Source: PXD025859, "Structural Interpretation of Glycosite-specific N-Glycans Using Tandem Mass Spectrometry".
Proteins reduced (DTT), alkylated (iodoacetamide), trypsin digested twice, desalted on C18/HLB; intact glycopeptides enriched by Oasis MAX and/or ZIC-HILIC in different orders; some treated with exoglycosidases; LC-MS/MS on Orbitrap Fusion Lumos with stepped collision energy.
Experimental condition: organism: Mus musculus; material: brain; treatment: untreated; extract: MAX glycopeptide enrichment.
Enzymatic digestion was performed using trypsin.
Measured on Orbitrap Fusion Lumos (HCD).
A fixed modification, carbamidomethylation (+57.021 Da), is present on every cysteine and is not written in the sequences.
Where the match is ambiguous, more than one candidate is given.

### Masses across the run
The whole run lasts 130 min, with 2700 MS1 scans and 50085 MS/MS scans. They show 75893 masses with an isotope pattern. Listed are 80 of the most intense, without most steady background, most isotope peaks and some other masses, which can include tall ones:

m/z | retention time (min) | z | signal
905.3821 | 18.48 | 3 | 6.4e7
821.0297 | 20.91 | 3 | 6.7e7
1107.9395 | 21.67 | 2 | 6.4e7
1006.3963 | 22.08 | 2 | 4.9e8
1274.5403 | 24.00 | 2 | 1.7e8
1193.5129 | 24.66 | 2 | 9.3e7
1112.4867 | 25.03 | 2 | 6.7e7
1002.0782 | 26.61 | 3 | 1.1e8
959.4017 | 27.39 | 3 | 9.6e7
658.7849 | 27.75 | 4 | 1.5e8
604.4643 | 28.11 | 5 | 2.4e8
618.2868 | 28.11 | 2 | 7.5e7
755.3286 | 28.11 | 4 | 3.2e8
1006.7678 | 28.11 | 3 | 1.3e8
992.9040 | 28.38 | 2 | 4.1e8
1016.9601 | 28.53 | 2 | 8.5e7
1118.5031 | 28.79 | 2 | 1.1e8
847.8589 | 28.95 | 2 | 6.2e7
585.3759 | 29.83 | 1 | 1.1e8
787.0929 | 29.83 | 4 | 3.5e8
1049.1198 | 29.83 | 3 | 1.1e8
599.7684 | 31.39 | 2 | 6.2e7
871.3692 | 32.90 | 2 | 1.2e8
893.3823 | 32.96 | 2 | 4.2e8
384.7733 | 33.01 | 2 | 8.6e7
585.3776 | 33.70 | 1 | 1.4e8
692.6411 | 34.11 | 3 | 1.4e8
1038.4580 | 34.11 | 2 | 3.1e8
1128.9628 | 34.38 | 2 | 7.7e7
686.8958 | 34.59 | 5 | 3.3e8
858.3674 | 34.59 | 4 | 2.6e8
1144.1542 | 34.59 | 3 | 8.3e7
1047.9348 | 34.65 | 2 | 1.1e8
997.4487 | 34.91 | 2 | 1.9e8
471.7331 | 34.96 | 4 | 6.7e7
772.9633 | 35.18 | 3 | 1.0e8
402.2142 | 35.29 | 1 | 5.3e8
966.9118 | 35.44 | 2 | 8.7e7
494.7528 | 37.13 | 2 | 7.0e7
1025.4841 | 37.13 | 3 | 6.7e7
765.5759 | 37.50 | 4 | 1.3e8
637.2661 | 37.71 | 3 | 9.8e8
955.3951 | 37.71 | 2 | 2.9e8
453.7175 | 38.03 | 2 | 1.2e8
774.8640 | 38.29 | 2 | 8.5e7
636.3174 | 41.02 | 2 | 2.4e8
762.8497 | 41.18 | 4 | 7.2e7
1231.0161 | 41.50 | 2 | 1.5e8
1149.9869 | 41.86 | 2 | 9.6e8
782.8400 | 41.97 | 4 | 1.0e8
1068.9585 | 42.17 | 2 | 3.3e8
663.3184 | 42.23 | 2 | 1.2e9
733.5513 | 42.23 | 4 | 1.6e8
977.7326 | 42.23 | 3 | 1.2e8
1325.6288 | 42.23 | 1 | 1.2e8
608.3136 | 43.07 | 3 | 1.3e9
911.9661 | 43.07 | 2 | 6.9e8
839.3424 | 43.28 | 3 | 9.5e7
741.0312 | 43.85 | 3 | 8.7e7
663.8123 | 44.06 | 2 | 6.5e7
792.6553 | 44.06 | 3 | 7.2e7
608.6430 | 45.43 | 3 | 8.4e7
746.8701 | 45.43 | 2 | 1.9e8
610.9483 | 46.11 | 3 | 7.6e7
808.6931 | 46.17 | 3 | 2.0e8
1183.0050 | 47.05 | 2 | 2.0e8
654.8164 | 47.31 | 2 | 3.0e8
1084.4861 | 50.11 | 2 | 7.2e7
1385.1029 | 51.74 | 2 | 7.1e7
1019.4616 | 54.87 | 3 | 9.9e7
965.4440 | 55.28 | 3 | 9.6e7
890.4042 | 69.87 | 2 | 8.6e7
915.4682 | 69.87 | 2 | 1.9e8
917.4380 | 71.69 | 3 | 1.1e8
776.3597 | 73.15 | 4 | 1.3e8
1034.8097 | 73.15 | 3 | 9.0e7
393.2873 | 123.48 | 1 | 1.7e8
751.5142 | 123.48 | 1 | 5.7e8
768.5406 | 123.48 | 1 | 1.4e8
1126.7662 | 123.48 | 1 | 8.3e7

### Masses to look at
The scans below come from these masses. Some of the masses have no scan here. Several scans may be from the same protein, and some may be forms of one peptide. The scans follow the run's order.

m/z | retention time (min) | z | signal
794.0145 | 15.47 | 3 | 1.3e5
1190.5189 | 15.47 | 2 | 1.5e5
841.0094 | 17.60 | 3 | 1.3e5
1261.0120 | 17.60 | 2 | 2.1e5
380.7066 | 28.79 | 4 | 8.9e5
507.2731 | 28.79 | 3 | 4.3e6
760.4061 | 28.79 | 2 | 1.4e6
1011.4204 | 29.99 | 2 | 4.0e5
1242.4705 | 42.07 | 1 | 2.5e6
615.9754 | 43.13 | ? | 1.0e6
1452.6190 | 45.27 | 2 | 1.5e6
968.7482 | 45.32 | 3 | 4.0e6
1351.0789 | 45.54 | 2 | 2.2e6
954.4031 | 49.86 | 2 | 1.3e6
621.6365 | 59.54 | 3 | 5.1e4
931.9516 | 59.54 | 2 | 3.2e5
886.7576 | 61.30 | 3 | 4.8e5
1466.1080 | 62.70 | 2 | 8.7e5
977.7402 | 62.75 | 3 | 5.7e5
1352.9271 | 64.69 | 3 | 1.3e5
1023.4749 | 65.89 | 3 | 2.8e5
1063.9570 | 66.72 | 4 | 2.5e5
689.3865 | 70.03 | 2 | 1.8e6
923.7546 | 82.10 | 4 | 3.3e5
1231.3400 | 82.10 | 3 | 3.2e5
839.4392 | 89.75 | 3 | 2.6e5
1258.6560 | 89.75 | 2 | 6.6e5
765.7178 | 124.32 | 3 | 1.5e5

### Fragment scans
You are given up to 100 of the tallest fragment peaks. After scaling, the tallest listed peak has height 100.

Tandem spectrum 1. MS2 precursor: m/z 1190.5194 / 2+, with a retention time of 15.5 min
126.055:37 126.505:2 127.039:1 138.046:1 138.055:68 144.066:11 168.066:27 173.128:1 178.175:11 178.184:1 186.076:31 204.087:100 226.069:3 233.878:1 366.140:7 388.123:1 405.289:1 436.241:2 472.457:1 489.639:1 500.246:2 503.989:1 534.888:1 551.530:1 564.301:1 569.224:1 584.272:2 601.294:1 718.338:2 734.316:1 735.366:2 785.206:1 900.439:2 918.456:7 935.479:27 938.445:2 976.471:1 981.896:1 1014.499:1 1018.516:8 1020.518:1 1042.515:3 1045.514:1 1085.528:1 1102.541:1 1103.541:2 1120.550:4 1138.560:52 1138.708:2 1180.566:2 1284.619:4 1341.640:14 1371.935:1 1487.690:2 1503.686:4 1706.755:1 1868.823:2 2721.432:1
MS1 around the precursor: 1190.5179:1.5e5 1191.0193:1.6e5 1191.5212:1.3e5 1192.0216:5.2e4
Peak identities:
  138.055 HexNAc fragment oxonium
  144.066 HexNAc fragment oxonium
  168.066 HexNAc-2H2O oxonium
  173.128 a2+
  186.076 HexNAc-H2O oxonium
  204.087 HexNAc oxonium
  366.140 HexHexNAc oxonium
  436.241 y4+
  500.246 b5+
  564.301 y5+
  584.272 b6-NH3+
  601.294 b6+
  718.338 y7-NH3+
  735.366 y7+
  935.479 Y0+
  1138.560 Y1+
  1284.619 Y1+Fuc+
  1341.640 Y2+
  1487.690 Y2+Fuc+
  1503.686 Y3+
Candidates:
1. TVGNQTSTK plus an N-glycan near 1445 Da; its composition is open: 0.90
Protein: Contactin-4 (Cntn4, Q69Z26)

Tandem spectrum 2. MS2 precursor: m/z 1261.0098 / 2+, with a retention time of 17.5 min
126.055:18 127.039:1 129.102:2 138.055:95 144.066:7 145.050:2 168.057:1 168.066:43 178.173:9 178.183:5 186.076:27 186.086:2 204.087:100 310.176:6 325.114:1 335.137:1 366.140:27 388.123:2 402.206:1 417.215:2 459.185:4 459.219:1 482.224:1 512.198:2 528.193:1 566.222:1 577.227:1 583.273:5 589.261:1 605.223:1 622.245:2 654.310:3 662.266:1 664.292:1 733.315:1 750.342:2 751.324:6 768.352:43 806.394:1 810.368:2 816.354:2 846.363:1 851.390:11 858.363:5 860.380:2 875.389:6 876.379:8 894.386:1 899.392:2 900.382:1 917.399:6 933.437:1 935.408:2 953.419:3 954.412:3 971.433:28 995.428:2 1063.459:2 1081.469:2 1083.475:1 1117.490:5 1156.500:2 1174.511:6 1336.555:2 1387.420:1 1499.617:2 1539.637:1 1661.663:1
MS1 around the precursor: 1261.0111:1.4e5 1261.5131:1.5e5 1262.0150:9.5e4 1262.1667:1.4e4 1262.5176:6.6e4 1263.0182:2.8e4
Peak identities:
  129.102 y1-H2O+
  138.055 HexNAc fragment oxonium
  144.066 HexNAc fragment oxonium
  168.066 HexNAc-2H2O oxonium
  186.076 HexNAc-H2O oxonium
  186.086 b2+
  204.087 HexNAc oxonium
  310.176 y2+
  366.140 HexHexNAc oxonium
  459.185 b5+
  482.224 y4+
  512.198 HexHexNAcFuc oxonium
  528.193 Hex2HexNAc oxonium
  583.273 y5+
  605.223 b6-NH3+
  622.245 b6+
  654.310 y6+
  768.352 Y0+
  971.433 Y1+
  1117.490 Y1+Fuc+
  1174.511 Y2+
  1336.555 Y3+
Candidates:
1. NATGDYK, glycosylated (about 1753 Da of glycan, composition uncertain): 0.90
Protein: CD166 antigen (Alcam, Q61490)

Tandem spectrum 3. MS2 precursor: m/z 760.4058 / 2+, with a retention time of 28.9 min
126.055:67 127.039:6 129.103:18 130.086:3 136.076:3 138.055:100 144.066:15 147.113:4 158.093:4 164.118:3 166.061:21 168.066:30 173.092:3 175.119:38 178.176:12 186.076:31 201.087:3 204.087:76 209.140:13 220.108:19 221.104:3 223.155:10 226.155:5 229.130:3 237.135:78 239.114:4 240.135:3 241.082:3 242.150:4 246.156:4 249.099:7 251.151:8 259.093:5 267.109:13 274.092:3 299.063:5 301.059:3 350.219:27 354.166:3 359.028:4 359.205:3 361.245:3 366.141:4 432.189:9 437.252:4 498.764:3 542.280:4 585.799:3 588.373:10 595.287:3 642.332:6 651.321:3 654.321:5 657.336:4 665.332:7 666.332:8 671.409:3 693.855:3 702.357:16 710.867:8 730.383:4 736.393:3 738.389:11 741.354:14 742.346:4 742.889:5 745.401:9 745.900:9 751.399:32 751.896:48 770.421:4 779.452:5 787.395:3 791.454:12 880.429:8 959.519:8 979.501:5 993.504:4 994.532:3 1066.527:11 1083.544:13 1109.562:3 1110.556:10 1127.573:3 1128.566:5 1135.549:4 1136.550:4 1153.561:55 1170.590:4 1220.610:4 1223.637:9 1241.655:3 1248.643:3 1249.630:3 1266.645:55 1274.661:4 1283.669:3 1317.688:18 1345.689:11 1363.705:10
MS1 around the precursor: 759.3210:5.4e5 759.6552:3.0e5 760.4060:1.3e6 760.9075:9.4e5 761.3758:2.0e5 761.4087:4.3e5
Peak identities:
  136.076 imm. Y
  158.093 y1-NH3+
  173.092 TA internal
  175.119 y1+
  209.140 a2+
  223.155 HI-CO internal
  229.130 y2-NH3+
  237.135 b2+
  246.156 y2+
  251.151 HI internal
  350.219 b3+
  437.252 b4+
  498.764 y9++
  542.280 y10++
  585.799 y11++
  642.332 y12++
  654.321 y6+
  702.357 y13-NH3++
  710.867 y13++
  741.354 y7+
  751.399 precursor-H2O++
  751.896 precursor-NH3++
  779.452 b7+
  880.429 y8-NH3+
  979.501 y9-NH3+
  1066.527 y10-NH3+
  1083.544 y10+
  1153.561 y11-NH3+
  1170.590 y11+
  1266.645 y12-NH3+
  1274.661 b12+
  1283.669 y12+
  1317.688 a13+
  1345.689 b13+
Candidates:
1. VHISSVRSGYSTAR: 0.99
Protein: Neurofilament light polypeptide (Nefl, P08551)

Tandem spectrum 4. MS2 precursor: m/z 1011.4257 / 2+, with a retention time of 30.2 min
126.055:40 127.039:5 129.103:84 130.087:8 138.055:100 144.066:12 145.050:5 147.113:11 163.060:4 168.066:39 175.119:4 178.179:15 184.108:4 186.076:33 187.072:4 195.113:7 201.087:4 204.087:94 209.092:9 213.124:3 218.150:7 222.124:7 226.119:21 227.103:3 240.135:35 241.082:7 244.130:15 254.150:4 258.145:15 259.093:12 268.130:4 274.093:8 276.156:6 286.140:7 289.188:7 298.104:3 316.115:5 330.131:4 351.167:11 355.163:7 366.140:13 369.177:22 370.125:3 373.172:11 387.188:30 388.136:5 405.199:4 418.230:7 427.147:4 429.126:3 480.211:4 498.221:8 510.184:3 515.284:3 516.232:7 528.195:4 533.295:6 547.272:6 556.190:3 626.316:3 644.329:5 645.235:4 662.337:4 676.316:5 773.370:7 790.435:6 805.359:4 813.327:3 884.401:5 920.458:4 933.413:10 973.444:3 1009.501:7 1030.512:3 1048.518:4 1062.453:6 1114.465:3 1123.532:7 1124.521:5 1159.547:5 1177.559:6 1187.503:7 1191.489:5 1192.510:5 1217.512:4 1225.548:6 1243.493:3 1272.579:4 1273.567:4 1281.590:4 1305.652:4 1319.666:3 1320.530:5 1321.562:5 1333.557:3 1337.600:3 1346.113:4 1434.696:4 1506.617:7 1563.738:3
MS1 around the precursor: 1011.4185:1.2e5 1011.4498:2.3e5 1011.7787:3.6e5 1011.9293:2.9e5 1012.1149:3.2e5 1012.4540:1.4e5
Peak identities:
  129.103 y1-H2O+
  130.087 y1-NH3+
  147.113 y1+
  218.150 y2+
  240.135 b2-H2O+
  258.145 b2+
  289.188 y3+
  298.104 EEG-H2O internal
  316.115 EEG internal
  330.131 AEE internal
  369.177 b3-H2O+
  370.125 EEE-H2O internal
  387.188 b3+
  388.136 EEE internal
  418.230 y4+
  498.221 b4-H2O+
  516.232 b4+
  547.272 y5+
  676.316 y6+
  805.359 y7+
  813.327 b7-H2O+
  933.413 y9+
  1062.453 y10+
  1506.617 y14+
Candidates:
1. EKEEGEEEEGAEEEEAAK: 0.99
Protein: Neurofilament light polypeptide (Nefl, P08551)

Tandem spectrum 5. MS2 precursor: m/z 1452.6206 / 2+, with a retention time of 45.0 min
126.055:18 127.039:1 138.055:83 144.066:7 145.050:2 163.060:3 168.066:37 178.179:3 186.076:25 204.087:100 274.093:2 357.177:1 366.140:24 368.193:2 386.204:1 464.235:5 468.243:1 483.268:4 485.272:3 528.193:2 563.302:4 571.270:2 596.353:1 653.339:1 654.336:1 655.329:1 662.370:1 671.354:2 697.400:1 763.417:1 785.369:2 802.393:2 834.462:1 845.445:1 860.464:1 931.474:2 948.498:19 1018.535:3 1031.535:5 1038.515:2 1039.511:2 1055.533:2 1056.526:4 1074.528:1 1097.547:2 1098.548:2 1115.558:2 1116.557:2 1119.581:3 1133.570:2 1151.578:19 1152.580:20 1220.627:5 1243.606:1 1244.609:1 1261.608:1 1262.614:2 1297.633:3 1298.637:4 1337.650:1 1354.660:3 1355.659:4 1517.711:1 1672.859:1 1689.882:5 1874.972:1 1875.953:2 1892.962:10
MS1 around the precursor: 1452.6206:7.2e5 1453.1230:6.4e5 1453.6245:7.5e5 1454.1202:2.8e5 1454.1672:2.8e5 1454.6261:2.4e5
Peak identities:
  138.055 HexNAc fragment oxonium
  144.066 HexNAc fragment oxonium
  168.066 HexNAc-2H2O oxonium
  186.076 HexNAc-H2O oxonium
  204.087 HexNAc oxonium
  366.140 HexHexNAc oxonium
  368.193 b4-H2O+
  386.204 b4+
  464.235 y3+
  468.243 b5-NH3+
  485.272 b5+
  528.193 Hex2HexNAc oxonium
  563.302 y4+
  653.339 b6-H2O+
  662.370 y5+
  671.354 b6+
  763.417 y6+
  785.369 b7-NH3+
  802.393 b7+
  834.462 y7+
  948.498 Y0+
  1151.578 Y1+
  1152.580 Y1+ 13C
  1297.633 Y1+Fuc+
  1298.637 Y1+Fuc+ 13C
  1354.660 Y2+
  1355.659 Y2+ 13C
Candidates:
1. NATVVWMK carrying about 1956 Da of N-glycan of unsettled composition: 0.90
Protein: CD166 antigen (Alcam, Q61490)

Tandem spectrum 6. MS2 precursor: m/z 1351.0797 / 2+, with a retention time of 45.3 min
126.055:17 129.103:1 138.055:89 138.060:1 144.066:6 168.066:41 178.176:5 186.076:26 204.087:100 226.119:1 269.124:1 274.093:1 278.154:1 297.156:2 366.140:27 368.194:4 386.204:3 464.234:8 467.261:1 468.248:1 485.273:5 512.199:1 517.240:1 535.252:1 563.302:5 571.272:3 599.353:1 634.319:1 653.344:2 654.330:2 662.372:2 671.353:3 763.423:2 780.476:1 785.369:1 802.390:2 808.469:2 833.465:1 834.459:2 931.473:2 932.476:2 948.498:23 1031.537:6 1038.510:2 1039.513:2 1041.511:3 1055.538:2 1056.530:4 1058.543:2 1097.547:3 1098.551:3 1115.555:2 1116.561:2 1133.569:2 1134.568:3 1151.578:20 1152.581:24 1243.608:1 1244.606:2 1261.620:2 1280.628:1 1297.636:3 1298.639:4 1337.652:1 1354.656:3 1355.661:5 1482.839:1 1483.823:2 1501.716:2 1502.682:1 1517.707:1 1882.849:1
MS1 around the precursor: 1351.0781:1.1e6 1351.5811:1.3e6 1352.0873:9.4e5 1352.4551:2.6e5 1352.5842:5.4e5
Peak identities:
  129.103 y1-H2O+
  138.055 HexNAc fragment oxonium
  144.066 HexNAc fragment oxonium
  168.066 HexNAc-2H2O oxonium
  186.076 HexNAc-H2O oxonium
  204.087 HexNAc oxonium
  269.124 b3-H2O+
  278.154 y2+
  366.140 HexHexNAc oxonium
  368.194 b4-H2O+
  386.204 b4+
  464.234 y3+
  467.261 b5-H2O+
  468.248 b5-NH3+
  485.273 b5+
  512.199 HexHexNAcFuc oxonium
  563.302 y4+
  653.344 b6-H2O+
  654.330 b6-NH3+
  662.372 y5+
  671.353 b6+
  763.423 y6+
  785.369 b7-NH3+
  802.390 b7+
  834.459 y7+
  948.498 Y0+
  1151.578 Y1+
  1152.581 Y1+ 13C
  1297.636 Y1+Fuc+
  1298.639 Y1+Fuc+ 13C
  1354.656 Y2+
Candidates:
1. NATVVWMK plus an N-glycan near 1753 Da; its composition is open: 0.90
Protein: CD166 antigen (Alcam, Q61490)

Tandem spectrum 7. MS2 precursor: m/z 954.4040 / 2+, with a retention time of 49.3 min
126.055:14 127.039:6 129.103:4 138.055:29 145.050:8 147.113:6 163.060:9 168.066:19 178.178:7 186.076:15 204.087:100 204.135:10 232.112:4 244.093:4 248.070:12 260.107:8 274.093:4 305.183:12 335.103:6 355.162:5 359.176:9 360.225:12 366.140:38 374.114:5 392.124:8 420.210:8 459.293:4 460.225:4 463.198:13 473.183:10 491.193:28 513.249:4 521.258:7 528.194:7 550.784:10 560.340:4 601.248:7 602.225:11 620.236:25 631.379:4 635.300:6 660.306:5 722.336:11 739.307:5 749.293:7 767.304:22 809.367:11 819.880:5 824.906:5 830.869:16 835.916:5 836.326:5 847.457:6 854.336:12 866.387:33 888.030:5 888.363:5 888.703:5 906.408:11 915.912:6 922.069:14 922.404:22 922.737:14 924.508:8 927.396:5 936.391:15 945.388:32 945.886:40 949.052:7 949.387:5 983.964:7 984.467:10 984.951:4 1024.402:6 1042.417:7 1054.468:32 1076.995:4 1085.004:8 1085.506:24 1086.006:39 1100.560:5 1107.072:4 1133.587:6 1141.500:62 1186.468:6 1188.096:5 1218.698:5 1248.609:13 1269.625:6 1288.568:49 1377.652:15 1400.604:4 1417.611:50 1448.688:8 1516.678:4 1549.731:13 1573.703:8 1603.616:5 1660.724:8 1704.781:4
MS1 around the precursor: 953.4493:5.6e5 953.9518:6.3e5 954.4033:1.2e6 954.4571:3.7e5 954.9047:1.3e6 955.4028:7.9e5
Peak identities:
  129.103 y1-H2O+
  147.113 y1+
  204.135 y2+
  248.070 b2+
  305.183 y3+
  335.103 b3+
  374.114 b4-H2O+
  392.124 b4+
  420.210 y4+
  463.198 a5+
  473.183 b5-H2O+
  491.193 b5+
  521.258 y5+
  602.225 b6-H2O+
  620.236 b6+
  635.300 y6+
  722.336 y7+
  739.307 a7+
  749.293 b7-H2O+
  767.304 b7+
  809.367 y8+
  830.869 y17++
  836.326 b8-H2O+
  854.336 b8+
  866.387 y9+
  936.391 y10-NH3+
  945.388 precursor-H2O++
  945.886 precursor-NH3++
  1024.402 b10-H2O+
  1042.417 b10+
  1054.468 y11+
  1141.500 y12+
  1186.468 b12+
  1288.568 y13+
  1417.611 y14+
  1516.678 y15+
  1573.703 y16+
  1603.616 b16+
  1660.724 y17+
Candidates:
1. SCSGVEFSTSGSSNTDTGK: 0.99
Protein: Non-selective voltage-gated ion channel VDAC2 (Vdac2, Q60930)

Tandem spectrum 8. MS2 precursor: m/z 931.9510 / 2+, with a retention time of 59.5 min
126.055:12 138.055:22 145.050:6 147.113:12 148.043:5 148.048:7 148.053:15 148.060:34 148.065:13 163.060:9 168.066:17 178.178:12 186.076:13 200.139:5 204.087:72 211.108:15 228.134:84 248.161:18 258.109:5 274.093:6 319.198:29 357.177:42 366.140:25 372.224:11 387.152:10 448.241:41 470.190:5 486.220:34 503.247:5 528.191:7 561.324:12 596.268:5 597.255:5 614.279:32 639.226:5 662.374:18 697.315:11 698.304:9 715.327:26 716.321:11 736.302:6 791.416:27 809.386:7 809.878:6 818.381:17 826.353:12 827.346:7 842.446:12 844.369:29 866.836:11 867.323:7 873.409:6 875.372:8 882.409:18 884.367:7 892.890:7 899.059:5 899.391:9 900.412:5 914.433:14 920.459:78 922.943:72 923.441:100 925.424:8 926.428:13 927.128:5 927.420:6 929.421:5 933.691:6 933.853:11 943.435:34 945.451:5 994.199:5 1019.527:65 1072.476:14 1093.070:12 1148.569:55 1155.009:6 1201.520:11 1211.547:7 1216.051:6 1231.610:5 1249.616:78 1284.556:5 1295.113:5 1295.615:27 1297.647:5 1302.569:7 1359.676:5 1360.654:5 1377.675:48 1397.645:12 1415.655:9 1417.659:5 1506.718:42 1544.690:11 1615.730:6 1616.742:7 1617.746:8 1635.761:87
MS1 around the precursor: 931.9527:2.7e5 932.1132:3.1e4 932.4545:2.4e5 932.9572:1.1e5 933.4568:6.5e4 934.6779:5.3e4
Peak identities:
  147.113 y1+
  200.139 a2+
  211.108 b2-NH3+
  228.134 b2+
  248.161 y2+
  258.109 QE internal
  319.198 y3+
  357.177 b3+
  387.152 QEE internal
  448.241 y4+
  486.220 b4+
  561.324 y5+
  596.268 b5-H2O+
  597.255 b5-NH3+
  614.279 b5+
  662.374 y6+
  697.315 b6-H2O+
  698.304 b6-NH3+
  715.327 b6+
  791.416 y7+
  809.386 y14-H2O++
  809.878 y14-NH3++
  818.381 y14++
  826.353 b7-H2O+
  827.346 b7-NH3+
  844.369 b7+
  873.409 y15-H2O++
  882.409 y15++
  920.459 y8+
  922.943 precursor-H2O++
  923.441 precursor-NH3++
  925.424 b8-H2O+
  943.435 b8+
  1019.527 y9+
  1072.476 b9+
  1148.569 y10+
  1201.520 b10+
  1231.610 y11-H2O+
  1249.616 y11+
  1284.556 b11-H2O+
  1302.569 b11+
  1359.676 y12-H2O+
  1360.654 y12-NH3+
  1377.675 y12+
  1397.645 b12-H2O+
  1415.655 b12+
  1506.718 y13+
  1544.690 b13+
  1615.730 b14+
  1616.742 b14+ 13C
  1617.746 y14-H2O+
  1635.761 y14+
Candidates:
1. VQEEQTEVEETIEATK: 0.99
Protein: Neurofilament light polypeptide (Nefl, P08551)

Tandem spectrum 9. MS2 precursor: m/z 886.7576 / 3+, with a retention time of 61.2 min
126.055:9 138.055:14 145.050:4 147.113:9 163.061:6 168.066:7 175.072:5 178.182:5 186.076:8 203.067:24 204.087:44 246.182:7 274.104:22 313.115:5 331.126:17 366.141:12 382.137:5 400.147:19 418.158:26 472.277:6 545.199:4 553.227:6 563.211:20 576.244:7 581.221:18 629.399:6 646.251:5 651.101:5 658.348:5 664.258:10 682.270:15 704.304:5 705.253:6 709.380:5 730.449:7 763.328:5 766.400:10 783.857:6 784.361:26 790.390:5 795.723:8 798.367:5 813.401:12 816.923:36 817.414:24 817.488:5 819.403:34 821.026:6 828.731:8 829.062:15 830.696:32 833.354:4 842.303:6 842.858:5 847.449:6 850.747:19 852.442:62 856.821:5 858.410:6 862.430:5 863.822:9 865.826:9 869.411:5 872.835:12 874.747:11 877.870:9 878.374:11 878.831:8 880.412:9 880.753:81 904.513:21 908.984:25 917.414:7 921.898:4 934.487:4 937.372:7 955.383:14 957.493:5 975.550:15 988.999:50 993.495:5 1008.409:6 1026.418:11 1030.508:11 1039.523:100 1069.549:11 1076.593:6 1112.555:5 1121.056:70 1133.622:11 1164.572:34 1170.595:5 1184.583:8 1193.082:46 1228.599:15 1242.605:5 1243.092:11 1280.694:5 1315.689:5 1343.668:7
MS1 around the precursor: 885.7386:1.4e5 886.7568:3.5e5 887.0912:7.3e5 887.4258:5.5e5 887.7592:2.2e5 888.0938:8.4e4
Peak identities:
  147.113 y1+
  175.072 a2+
  203.067 b2+
  246.182 y2+
  274.104 b3+
  313.115 b4-H2O+
  331.126 b4+
  400.147 b5-H2O+
  418.158 b5+
  553.227 a6+
  563.211 b6-H2O+
  581.221 b6+
  629.399 y6+
  664.258 b7-H2O+
  682.270 b7+
  709.380 y14++
  730.449 y7+
  763.328 b14++
  766.400 y15++
  795.723 y23+++
  816.923 y16++
  817.488 y8+
  819.403 y24+++
  833.354 b16-H2O++
  842.303 b8+
  852.442 y17++
  880.753 precursor-H2O+++
  904.513 y9+
  908.984 y18++
  937.372 b9-H2O+
  955.383 b9+
  975.550 y10+
  988.999 y19++
  1008.409 b10-H2O+
  1026.418 b10+
  1039.523 y20++
  1076.593 y11+
  1121.056 y21++
  1133.622 y12+
  1164.572 y22++
  1193.082 y23++
  1228.599 y24++
  1280.694 y13+
Candidates:
1. SDAGSYTCIATNHFGTASSTGNLVVK: 0.45
2. SDAGSYTCIATNHFGTASSTGNVIVK: 0.45
Different peptides fit this precursor.

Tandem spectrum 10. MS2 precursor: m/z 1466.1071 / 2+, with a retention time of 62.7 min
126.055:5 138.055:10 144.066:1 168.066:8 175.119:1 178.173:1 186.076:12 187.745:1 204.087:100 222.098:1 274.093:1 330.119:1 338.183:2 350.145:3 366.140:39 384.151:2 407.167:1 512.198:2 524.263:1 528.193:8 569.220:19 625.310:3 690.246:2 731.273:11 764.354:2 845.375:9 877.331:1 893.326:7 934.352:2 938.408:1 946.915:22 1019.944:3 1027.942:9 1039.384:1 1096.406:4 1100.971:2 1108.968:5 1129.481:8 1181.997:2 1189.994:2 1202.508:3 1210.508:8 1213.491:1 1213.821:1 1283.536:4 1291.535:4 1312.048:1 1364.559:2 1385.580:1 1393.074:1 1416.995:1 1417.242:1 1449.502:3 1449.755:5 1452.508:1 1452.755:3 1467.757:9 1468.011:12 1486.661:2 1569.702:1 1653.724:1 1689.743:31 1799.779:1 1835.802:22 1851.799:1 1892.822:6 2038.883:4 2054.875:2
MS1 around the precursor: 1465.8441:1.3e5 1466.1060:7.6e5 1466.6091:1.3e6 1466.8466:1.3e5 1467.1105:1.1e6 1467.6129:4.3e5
Peak identities:
  138.055 HexNAc fragment oxonium
  144.066 HexNAc fragment oxonium
  168.066 HexNAc-2H2O oxonium
  175.119 y1+
  186.076 HexNAc-H2O oxonium
  204.087 HexNAc oxonium
  338.183 y2+
  366.140 HexHexNAc oxonium
  384.151 PDGN internal
  512.198 HexHexNAcFuc oxonium
  524.263 y3+
  528.193 Hex2HexNAc oxonium
  625.310 y4+
  731.273 b7-H2O+
  845.375 Y1++
  946.915 Y2++
  1019.944 Y2+Fuc++
  1027.942 Y3++
  1108.968 Y4++
  1189.994 Y5++
  1486.661 Y0+
  1689.743 Y1+
  1835.802 Y1+Fuc+
  1892.822 Y2+
  2038.883 Y2+Fuc+
  2054.875 Y3+
Candidates:
1. DSYPDGN[+1444.5339]ITWYR: 0.90
Protein: CD166 antigen (Alcam, Q61490)

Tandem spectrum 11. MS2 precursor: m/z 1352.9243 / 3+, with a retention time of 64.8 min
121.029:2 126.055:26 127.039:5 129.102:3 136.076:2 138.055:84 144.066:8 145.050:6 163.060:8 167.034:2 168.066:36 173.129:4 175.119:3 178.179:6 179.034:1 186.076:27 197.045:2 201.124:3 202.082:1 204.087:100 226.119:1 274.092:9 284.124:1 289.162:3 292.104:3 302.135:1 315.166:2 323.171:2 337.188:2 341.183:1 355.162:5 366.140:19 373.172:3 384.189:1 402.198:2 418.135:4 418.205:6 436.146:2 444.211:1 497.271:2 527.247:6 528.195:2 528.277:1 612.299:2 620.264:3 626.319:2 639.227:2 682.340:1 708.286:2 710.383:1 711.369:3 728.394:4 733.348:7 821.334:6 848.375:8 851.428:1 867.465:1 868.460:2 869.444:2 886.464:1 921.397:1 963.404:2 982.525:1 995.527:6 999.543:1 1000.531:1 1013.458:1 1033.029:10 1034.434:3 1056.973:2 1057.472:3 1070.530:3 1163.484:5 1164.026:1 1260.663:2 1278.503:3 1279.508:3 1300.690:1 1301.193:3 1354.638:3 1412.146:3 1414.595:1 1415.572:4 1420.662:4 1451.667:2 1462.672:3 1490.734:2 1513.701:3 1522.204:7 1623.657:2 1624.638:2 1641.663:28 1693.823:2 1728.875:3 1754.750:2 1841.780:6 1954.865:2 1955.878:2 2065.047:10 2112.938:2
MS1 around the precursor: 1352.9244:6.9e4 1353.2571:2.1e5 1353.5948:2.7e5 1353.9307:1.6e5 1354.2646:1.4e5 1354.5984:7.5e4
Peak identities:
  138.055 HexNAc fragment oxonium
  144.066 HexNAc fragment oxonium
  168.066 HexNAc-2H2O oxonium
  173.129 a2+
  175.119 y1+
  186.076 HexNAc-H2O oxonium
  201.124 b2+
  202.082 NS internal
  204.087 HexNAc oxonium
  289.162 y2+
  315.166 b3+
  366.140 HexHexNAc oxonium
  384.189 b4-H2O+
  402.198 b4+
  418.205 y3+
  497.271 b5-H2O+
  528.195 Hex2HexNAc oxonium
  612.299 b6-NH3+
  620.264 y5+
  708.286 y12++
  710.383 b7-H2O+
  711.369 b7-NH3+
  728.394 b7+
  733.348 y6+
  821.334 y14++
  848.375 y7+
  868.460 b9-H2O+
  869.444 b9-NH3+
  886.464 b9+
  921.397 y16++
  963.404 y8+
  982.525 b10-NH3+
  999.543 b10+
  1013.458 y18++
  1034.434 y9+
  1056.973 y19++
  1057.472 y19++ 13C
  1163.484 y10+
  1278.503 y11+
  1279.508 y11+ 13C
  1415.572 y12+
  1420.662 Y0++
  1522.204 Y1++
  1623.657 y14-H2O+
  1624.638 y14-NH3+
  1641.663 y14+
  1754.750 y15+
  1841.780 y16+
  1954.865 y17+
  1955.878 y17+ 13C
  2112.938 y19+
Candidates:
1. TVNSLNVSAISIPEHDEADDISDENR plus an N-glycan near 1216 Da; its composition is open: 0.90
Protein: CD166 antigen (Alcam, Q61490)

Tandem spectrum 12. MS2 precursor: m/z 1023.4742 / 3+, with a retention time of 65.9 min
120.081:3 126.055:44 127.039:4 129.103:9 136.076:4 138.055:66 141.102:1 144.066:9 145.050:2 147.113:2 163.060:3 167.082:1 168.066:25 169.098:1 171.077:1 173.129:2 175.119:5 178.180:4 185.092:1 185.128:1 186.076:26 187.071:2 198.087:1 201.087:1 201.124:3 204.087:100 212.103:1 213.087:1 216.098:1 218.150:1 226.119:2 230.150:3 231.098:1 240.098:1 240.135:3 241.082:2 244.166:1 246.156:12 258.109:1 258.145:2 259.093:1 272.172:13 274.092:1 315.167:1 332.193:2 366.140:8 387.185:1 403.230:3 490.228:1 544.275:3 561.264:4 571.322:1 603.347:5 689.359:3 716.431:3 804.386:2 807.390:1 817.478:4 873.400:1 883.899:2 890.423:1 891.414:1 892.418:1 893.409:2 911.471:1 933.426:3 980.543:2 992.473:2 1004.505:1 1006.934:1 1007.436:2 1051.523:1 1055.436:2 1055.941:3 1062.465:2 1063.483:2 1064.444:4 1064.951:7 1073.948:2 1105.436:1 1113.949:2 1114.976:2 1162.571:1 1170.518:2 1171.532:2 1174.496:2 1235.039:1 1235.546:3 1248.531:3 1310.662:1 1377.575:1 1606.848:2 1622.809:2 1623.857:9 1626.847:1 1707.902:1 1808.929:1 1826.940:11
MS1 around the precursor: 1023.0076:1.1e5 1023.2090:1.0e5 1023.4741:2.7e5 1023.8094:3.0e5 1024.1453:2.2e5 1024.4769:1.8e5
Peak identities:
  129.103 y1-H2O+
  136.076 imm. Y
  138.055 HexNAc fragment oxonium
  144.066 HexNAc fragment oxonium
  147.113 y1+
  168.066 HexNAc-2H2O oxonium
  173.129 a2+
  185.128 IA internal
  186.076 HexNAc-H2O oxonium
  201.124 b2+
  204.087 HexNAc oxonium
  218.150 y2+
  315.167 y3-NH3+
  332.193 y3+
  366.140 HexHexNAc oxonium
  403.230 y4+
  603.347 y6+
  716.431 y7+
  807.390 b7+
  817.478 y8+
  890.423 b8-H2O+
  891.414 b8-NH3+
  892.418 b8-NH3+ 13C
  980.543 y9+
  1310.662 y12+
  1623.857 Y0+
  1826.940 Y1+
Candidates:
1. LSLSENYTLSIANAK plus an N-glycan near 1445 Da; its composition is open: 0.90
Protein: CD166 antigen (Alcam, Q61490)

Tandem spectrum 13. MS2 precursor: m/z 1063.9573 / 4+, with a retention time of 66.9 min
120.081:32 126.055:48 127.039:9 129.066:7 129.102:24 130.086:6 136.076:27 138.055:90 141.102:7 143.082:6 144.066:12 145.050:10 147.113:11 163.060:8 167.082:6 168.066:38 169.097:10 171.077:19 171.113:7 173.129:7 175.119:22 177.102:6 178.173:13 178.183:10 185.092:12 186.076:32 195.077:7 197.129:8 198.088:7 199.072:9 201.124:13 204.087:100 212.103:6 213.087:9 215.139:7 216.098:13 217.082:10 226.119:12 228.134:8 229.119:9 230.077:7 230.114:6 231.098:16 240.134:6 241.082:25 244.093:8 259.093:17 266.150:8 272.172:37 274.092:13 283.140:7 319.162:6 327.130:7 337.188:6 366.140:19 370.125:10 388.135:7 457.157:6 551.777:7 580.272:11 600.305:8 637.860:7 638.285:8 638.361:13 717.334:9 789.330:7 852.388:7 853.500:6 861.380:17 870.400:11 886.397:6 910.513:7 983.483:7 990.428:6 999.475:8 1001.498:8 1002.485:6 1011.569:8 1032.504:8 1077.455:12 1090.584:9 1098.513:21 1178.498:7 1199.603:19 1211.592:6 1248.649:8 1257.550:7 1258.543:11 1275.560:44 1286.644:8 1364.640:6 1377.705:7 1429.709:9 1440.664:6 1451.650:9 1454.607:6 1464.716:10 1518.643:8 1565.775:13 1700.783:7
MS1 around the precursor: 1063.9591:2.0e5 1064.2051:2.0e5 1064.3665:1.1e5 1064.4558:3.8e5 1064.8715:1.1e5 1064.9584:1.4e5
Peak identities:
  120.081 imm. F
  129.102 y1-H2O+
  130.086 y1-NH3+
  136.076 imm. Y
  147.113 y1+
  228.134 LGG internal
  230.077 GGD internal
  231.098 a2+
  241.082 b2-H2O+
  259.093 b2+
  319.162 y3+
  370.125 b3-H2O+
  388.135 b3+
  457.157 b4-H2O+
  580.272 y5+
  638.285 y12++
  717.334 y6+
  861.380 y8+
  990.428 y9+
  1077.455 y10+
  1178.498 y11+
  1257.550 y12-H2O+
  1258.543 y12-NH3+
  1275.560 y12+
  1454.607 b12-H2O+
  1518.643 y14+
Candidates:
1. EEESQPLYHEETIDLGGDEFASEENEPTSEGSHNFGDK: 0.90
Protein: Trafficking protein particle complex subunit 12 (Trappc12, Q8K2L8)

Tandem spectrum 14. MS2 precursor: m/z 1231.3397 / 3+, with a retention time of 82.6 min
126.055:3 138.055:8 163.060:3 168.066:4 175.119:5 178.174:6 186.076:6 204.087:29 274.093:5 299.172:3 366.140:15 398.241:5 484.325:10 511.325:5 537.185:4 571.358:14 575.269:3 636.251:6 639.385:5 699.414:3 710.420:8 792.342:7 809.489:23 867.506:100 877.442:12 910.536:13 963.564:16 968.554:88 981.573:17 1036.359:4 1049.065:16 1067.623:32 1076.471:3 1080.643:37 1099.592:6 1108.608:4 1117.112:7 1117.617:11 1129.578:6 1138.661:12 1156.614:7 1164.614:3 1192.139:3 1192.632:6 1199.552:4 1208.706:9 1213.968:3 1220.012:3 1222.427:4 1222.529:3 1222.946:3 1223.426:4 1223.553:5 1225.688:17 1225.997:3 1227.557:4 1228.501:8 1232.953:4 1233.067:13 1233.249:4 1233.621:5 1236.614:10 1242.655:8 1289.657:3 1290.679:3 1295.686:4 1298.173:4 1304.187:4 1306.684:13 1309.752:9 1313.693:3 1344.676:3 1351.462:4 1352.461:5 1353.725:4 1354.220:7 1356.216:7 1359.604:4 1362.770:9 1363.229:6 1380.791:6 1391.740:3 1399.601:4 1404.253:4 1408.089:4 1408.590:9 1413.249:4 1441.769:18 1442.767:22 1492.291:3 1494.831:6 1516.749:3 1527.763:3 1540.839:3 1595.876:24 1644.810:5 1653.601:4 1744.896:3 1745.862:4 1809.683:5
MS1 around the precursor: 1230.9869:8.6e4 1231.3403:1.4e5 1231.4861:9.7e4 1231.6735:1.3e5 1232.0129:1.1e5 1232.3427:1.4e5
Peak identities:
  175.119 y1+
  299.172 b3+
  398.241 b4+
  484.325 y4+
  511.325 b5+
  571.358 y5+
  639.385 b6+
  699.414 y6+
  710.420 b7+
  809.489 b8+
  867.506 y8+
  910.536 b9+
  963.564 b10-H2O+
  968.554 y9+
  981.573 b10+
  1049.065 y21++
  1067.623 y10+
  1080.643 b11+
  1099.592 y22++
  1138.661 y11+
  1156.614 y23++
  1192.139 y24++
  1192.632 y24++ 13C
  1208.706 b12+
  1225.688 y12+
  1242.655 y25++
  1298.173 y26-NH3++
  1306.684 y26++
  1309.752 b13+
  1356.216 y27++
  1362.770 b14-H2O+
  1380.791 b14+
  1391.740 y28++
  1441.769 y14+
  1442.767 y14+ 13C
  1494.831 b15+
  1540.839 y15+
  1595.876 b16+
Candidates:
1. AQVVLQAVTAVQTANTPLSGTTVSESAVTPAQSPVLR: 0.99
Protein: Polypyrimidine tract-binding protein 2 (Ptbp2, Q91Z31)

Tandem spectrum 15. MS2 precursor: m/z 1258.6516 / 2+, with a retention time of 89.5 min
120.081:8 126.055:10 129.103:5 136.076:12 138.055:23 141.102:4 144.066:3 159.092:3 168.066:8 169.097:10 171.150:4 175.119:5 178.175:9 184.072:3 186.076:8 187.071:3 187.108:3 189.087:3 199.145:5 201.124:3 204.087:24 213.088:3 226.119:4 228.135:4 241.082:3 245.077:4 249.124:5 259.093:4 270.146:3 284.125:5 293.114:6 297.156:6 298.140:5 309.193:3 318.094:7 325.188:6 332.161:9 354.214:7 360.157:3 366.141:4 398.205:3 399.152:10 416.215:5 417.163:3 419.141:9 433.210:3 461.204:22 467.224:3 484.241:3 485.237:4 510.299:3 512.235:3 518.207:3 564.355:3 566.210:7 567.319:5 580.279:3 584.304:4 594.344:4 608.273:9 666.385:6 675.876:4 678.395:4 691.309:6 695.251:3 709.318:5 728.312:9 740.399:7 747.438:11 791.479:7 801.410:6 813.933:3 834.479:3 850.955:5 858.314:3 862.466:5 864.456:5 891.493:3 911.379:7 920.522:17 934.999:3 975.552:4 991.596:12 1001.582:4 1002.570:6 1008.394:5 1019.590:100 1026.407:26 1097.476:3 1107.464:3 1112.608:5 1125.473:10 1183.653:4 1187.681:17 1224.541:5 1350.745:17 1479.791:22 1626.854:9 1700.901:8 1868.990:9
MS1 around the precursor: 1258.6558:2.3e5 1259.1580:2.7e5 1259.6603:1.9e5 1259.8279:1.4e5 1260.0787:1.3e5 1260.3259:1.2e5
Peak identities:
  120.081 imm. F
  136.076 imm. Y
  169.097 b2-NH3+
  226.119 GPA internal
  318.094 SDD internal
  325.188 PLN internal
  332.161 PAY internal
  354.214 b4+
  417.163 SDDV internal
  419.141 TSDD internal
  461.204 PAYE internal
  564.355 b6+
  567.319 PLNLE internal
  594.344 b12++
  608.273 PAYEF internal
  666.385 PLNLEV internal
  675.876 b13++
  678.395 b7+
  709.318 PAYEFT internal
  740.399 b14++
  791.479 b8+
  813.933 b15++
  864.456 b16++
  920.522 b9+
  991.596 a10+
  1001.582 b10-H2O+
  1002.570 b10-NH3+
  1019.590 b10+
  1187.681 b12+
  1350.745 b13+
  1479.791 b14+
  1626.854 b15+
Candidates:
1. KGPAPLNLEVPAYEFTSDDVVVVG: 0.90
Protein: Cytochrome b-c1 complex subunit Rieske, mitochondrial (Uqcrfs1, Q9CR68)

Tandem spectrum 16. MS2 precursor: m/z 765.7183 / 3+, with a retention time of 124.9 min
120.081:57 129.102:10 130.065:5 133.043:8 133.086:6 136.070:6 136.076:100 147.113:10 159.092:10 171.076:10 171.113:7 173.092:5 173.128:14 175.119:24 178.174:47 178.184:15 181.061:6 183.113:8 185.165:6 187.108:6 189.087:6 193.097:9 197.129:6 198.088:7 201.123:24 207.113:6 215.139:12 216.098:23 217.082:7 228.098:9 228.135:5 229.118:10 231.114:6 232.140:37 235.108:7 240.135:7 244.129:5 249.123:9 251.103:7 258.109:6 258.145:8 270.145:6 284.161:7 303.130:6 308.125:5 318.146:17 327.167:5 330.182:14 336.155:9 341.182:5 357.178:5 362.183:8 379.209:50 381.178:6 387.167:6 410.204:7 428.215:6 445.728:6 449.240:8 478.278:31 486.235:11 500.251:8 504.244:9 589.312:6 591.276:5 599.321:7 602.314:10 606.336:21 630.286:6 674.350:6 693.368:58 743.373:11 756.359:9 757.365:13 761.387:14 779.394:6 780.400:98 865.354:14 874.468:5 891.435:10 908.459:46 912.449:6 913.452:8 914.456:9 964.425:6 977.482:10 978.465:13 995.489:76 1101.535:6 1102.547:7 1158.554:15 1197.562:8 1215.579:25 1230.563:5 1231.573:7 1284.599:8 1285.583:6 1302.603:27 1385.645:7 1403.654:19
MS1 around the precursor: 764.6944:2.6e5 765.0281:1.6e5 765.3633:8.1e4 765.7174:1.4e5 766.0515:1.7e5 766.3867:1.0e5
Peak identities:
  120.081 imm. F
  136.076 imm. Y
  171.076 TS-H2O internal
  173.128 a2+
  175.119 y1+
  183.113 b2-H2O+
  187.108 SV internal
  189.087 TS internal
  197.129 IT-H2O internal
  198.088 SQ-H2O internal
  201.123 b2+
  207.113 SF-CO internal
  215.139 IT internal
  216.098 SQ internal
  228.135 QV internal
  231.114 FT-H2O internal
  232.140 y2+
  235.108 SF internal
  240.135 GSI-H2O internal
  244.129 SVG internal
  249.123 FT internal
  251.103 YS internal
  258.145 GSI internal
  303.130 SQS internal
  308.125 SGY internal
  318.146 SFT-H2O internal
  330.182 b3-H2O+
  336.155 SFT internal
  362.183 y3-NH3+
  379.209 y3+
  445.728 y8-H2O++
  449.240 b4+
  478.278 y4+
  589.312 y5-NH3+
  606.336 y5+
  674.350 b7-H2O+
  693.368 y6+
  761.387 b8-H2O+
  779.394 b8+
  780.400 y7+
  874.468 b9-H2O+
  891.435 y8-NH3+
  908.459 y8+
  977.482 y9-H2O+
  978.465 y9-NH3+
  995.489 y9+
  1158.554 y10+
  1197.562 y11-H2O+
  1215.579 y11+
  1284.599 y12-H2O+
  1285.583 y12-NH3+
  1302.603 y12+
  1385.645 y13-H2O+
  1403.654 y13+
Candidates:
1. LSFTSVGSITSGYSQSSQVFGR: 0.99
Protein: Neurofilament light polypeptide (Nefl, P08551)

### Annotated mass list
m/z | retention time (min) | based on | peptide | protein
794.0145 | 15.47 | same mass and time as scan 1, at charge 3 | TVGNQTSTK carrying about 1445 Da of N-glycan of unsettled composition | Cntn4
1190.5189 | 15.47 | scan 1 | TVGNQTSTK with an N-glycan of about 1445 Da, composition not settled | Cntn4
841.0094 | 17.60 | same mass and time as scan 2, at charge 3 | NATGDYK carrying about 1753 Da of N-glycan of unsettled composition | Alcam
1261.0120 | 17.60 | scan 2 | NATGDYK, glycosylated (about 1753 Da of glycan, composition uncertain) | Alcam
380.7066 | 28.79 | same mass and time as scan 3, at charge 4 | VHISSVRSGYSTAR | Nefl
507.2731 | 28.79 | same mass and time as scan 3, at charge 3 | VHISSVRSGYSTAR | Nefl
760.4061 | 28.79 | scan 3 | VHISSVRSGYSTAR | Nefl
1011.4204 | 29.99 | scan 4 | EKEEGEEEEGAEEEEAAK | Nefl
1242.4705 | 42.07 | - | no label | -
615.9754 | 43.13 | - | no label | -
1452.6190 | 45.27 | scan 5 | NATVVWMK carrying about 1956 Da of N-glycan of unsettled composition | Alcam
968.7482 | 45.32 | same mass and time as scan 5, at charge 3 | NATVVWMK plus an N-glycan near 1956 Da; its composition is open | Alcam
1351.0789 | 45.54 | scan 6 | NATVVWMK carrying about 1753 Da of N-glycan of unsettled composition | Alcam
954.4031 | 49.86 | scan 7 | SCSGVEFSTSGSSNTDTGK | Vdac2
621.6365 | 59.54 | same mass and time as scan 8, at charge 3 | VQEEQTEVEETIEATK | Nefl
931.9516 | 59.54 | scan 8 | VQEEQTEVEETIEATK | Nefl
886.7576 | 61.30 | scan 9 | SDAGSYTCIATNHFGTASSTGNLVVK (only a guess) | -
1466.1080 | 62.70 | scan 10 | DSYPDGN[+1444.5339]ITWYR | Alcam
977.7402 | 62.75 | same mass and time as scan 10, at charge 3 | DSYPDGN[+1444.5339]ITWYR | Alcam
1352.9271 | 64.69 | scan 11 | TVNSLNVSAISIPEHDEADDISDENR with an N-glycan of about 1216 Da, composition not settled | Alcam
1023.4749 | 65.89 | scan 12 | LSLSENYTLSIANAK plus an N-glycan near 1445 Da; its composition is open | Alcam
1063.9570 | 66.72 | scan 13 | EEESQPLYHEETIDLGGDEFASEENEPTSEGSHNFGDK | Trappc12
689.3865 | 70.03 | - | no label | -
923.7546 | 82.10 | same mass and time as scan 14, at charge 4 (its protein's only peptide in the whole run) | AQVVLQAVTAVQTANTPLSGTTVSESAVTPAQSPVLR | Ptbp2 (rests on one peptide)
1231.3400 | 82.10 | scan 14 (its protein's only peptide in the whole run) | AQVVLQAVTAVQTANTPLSGTTVSESAVTPAQSPVLR | Ptbp2 (rests on one peptide)
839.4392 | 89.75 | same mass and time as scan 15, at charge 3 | KGPAPLNLEVPAYEFTSDDVVVVG | Uqcrfs1
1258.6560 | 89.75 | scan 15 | KGPAPLNLEVPAYEFTSDDVVVVG | Uqcrfs1
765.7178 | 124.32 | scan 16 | LSFTSVGSITSGYSQSSQVFGR | Nefl

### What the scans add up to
- Scans 2, 5, 6, 10, 11 and 12: 5 peptides of CD166 antigen (Alcam, Q61490). These scans cover residues 90-104, 161-172, 306-312, 361-368 and 494-519 of its 583 residues.
- Scans 3, 4, 8 and 16: 4 peptides of Neurofilament light polypeptide (Nefl, P08551). These scans cover residues 24-37, 401-422, 448-463 and 483-500 of its 543 residues.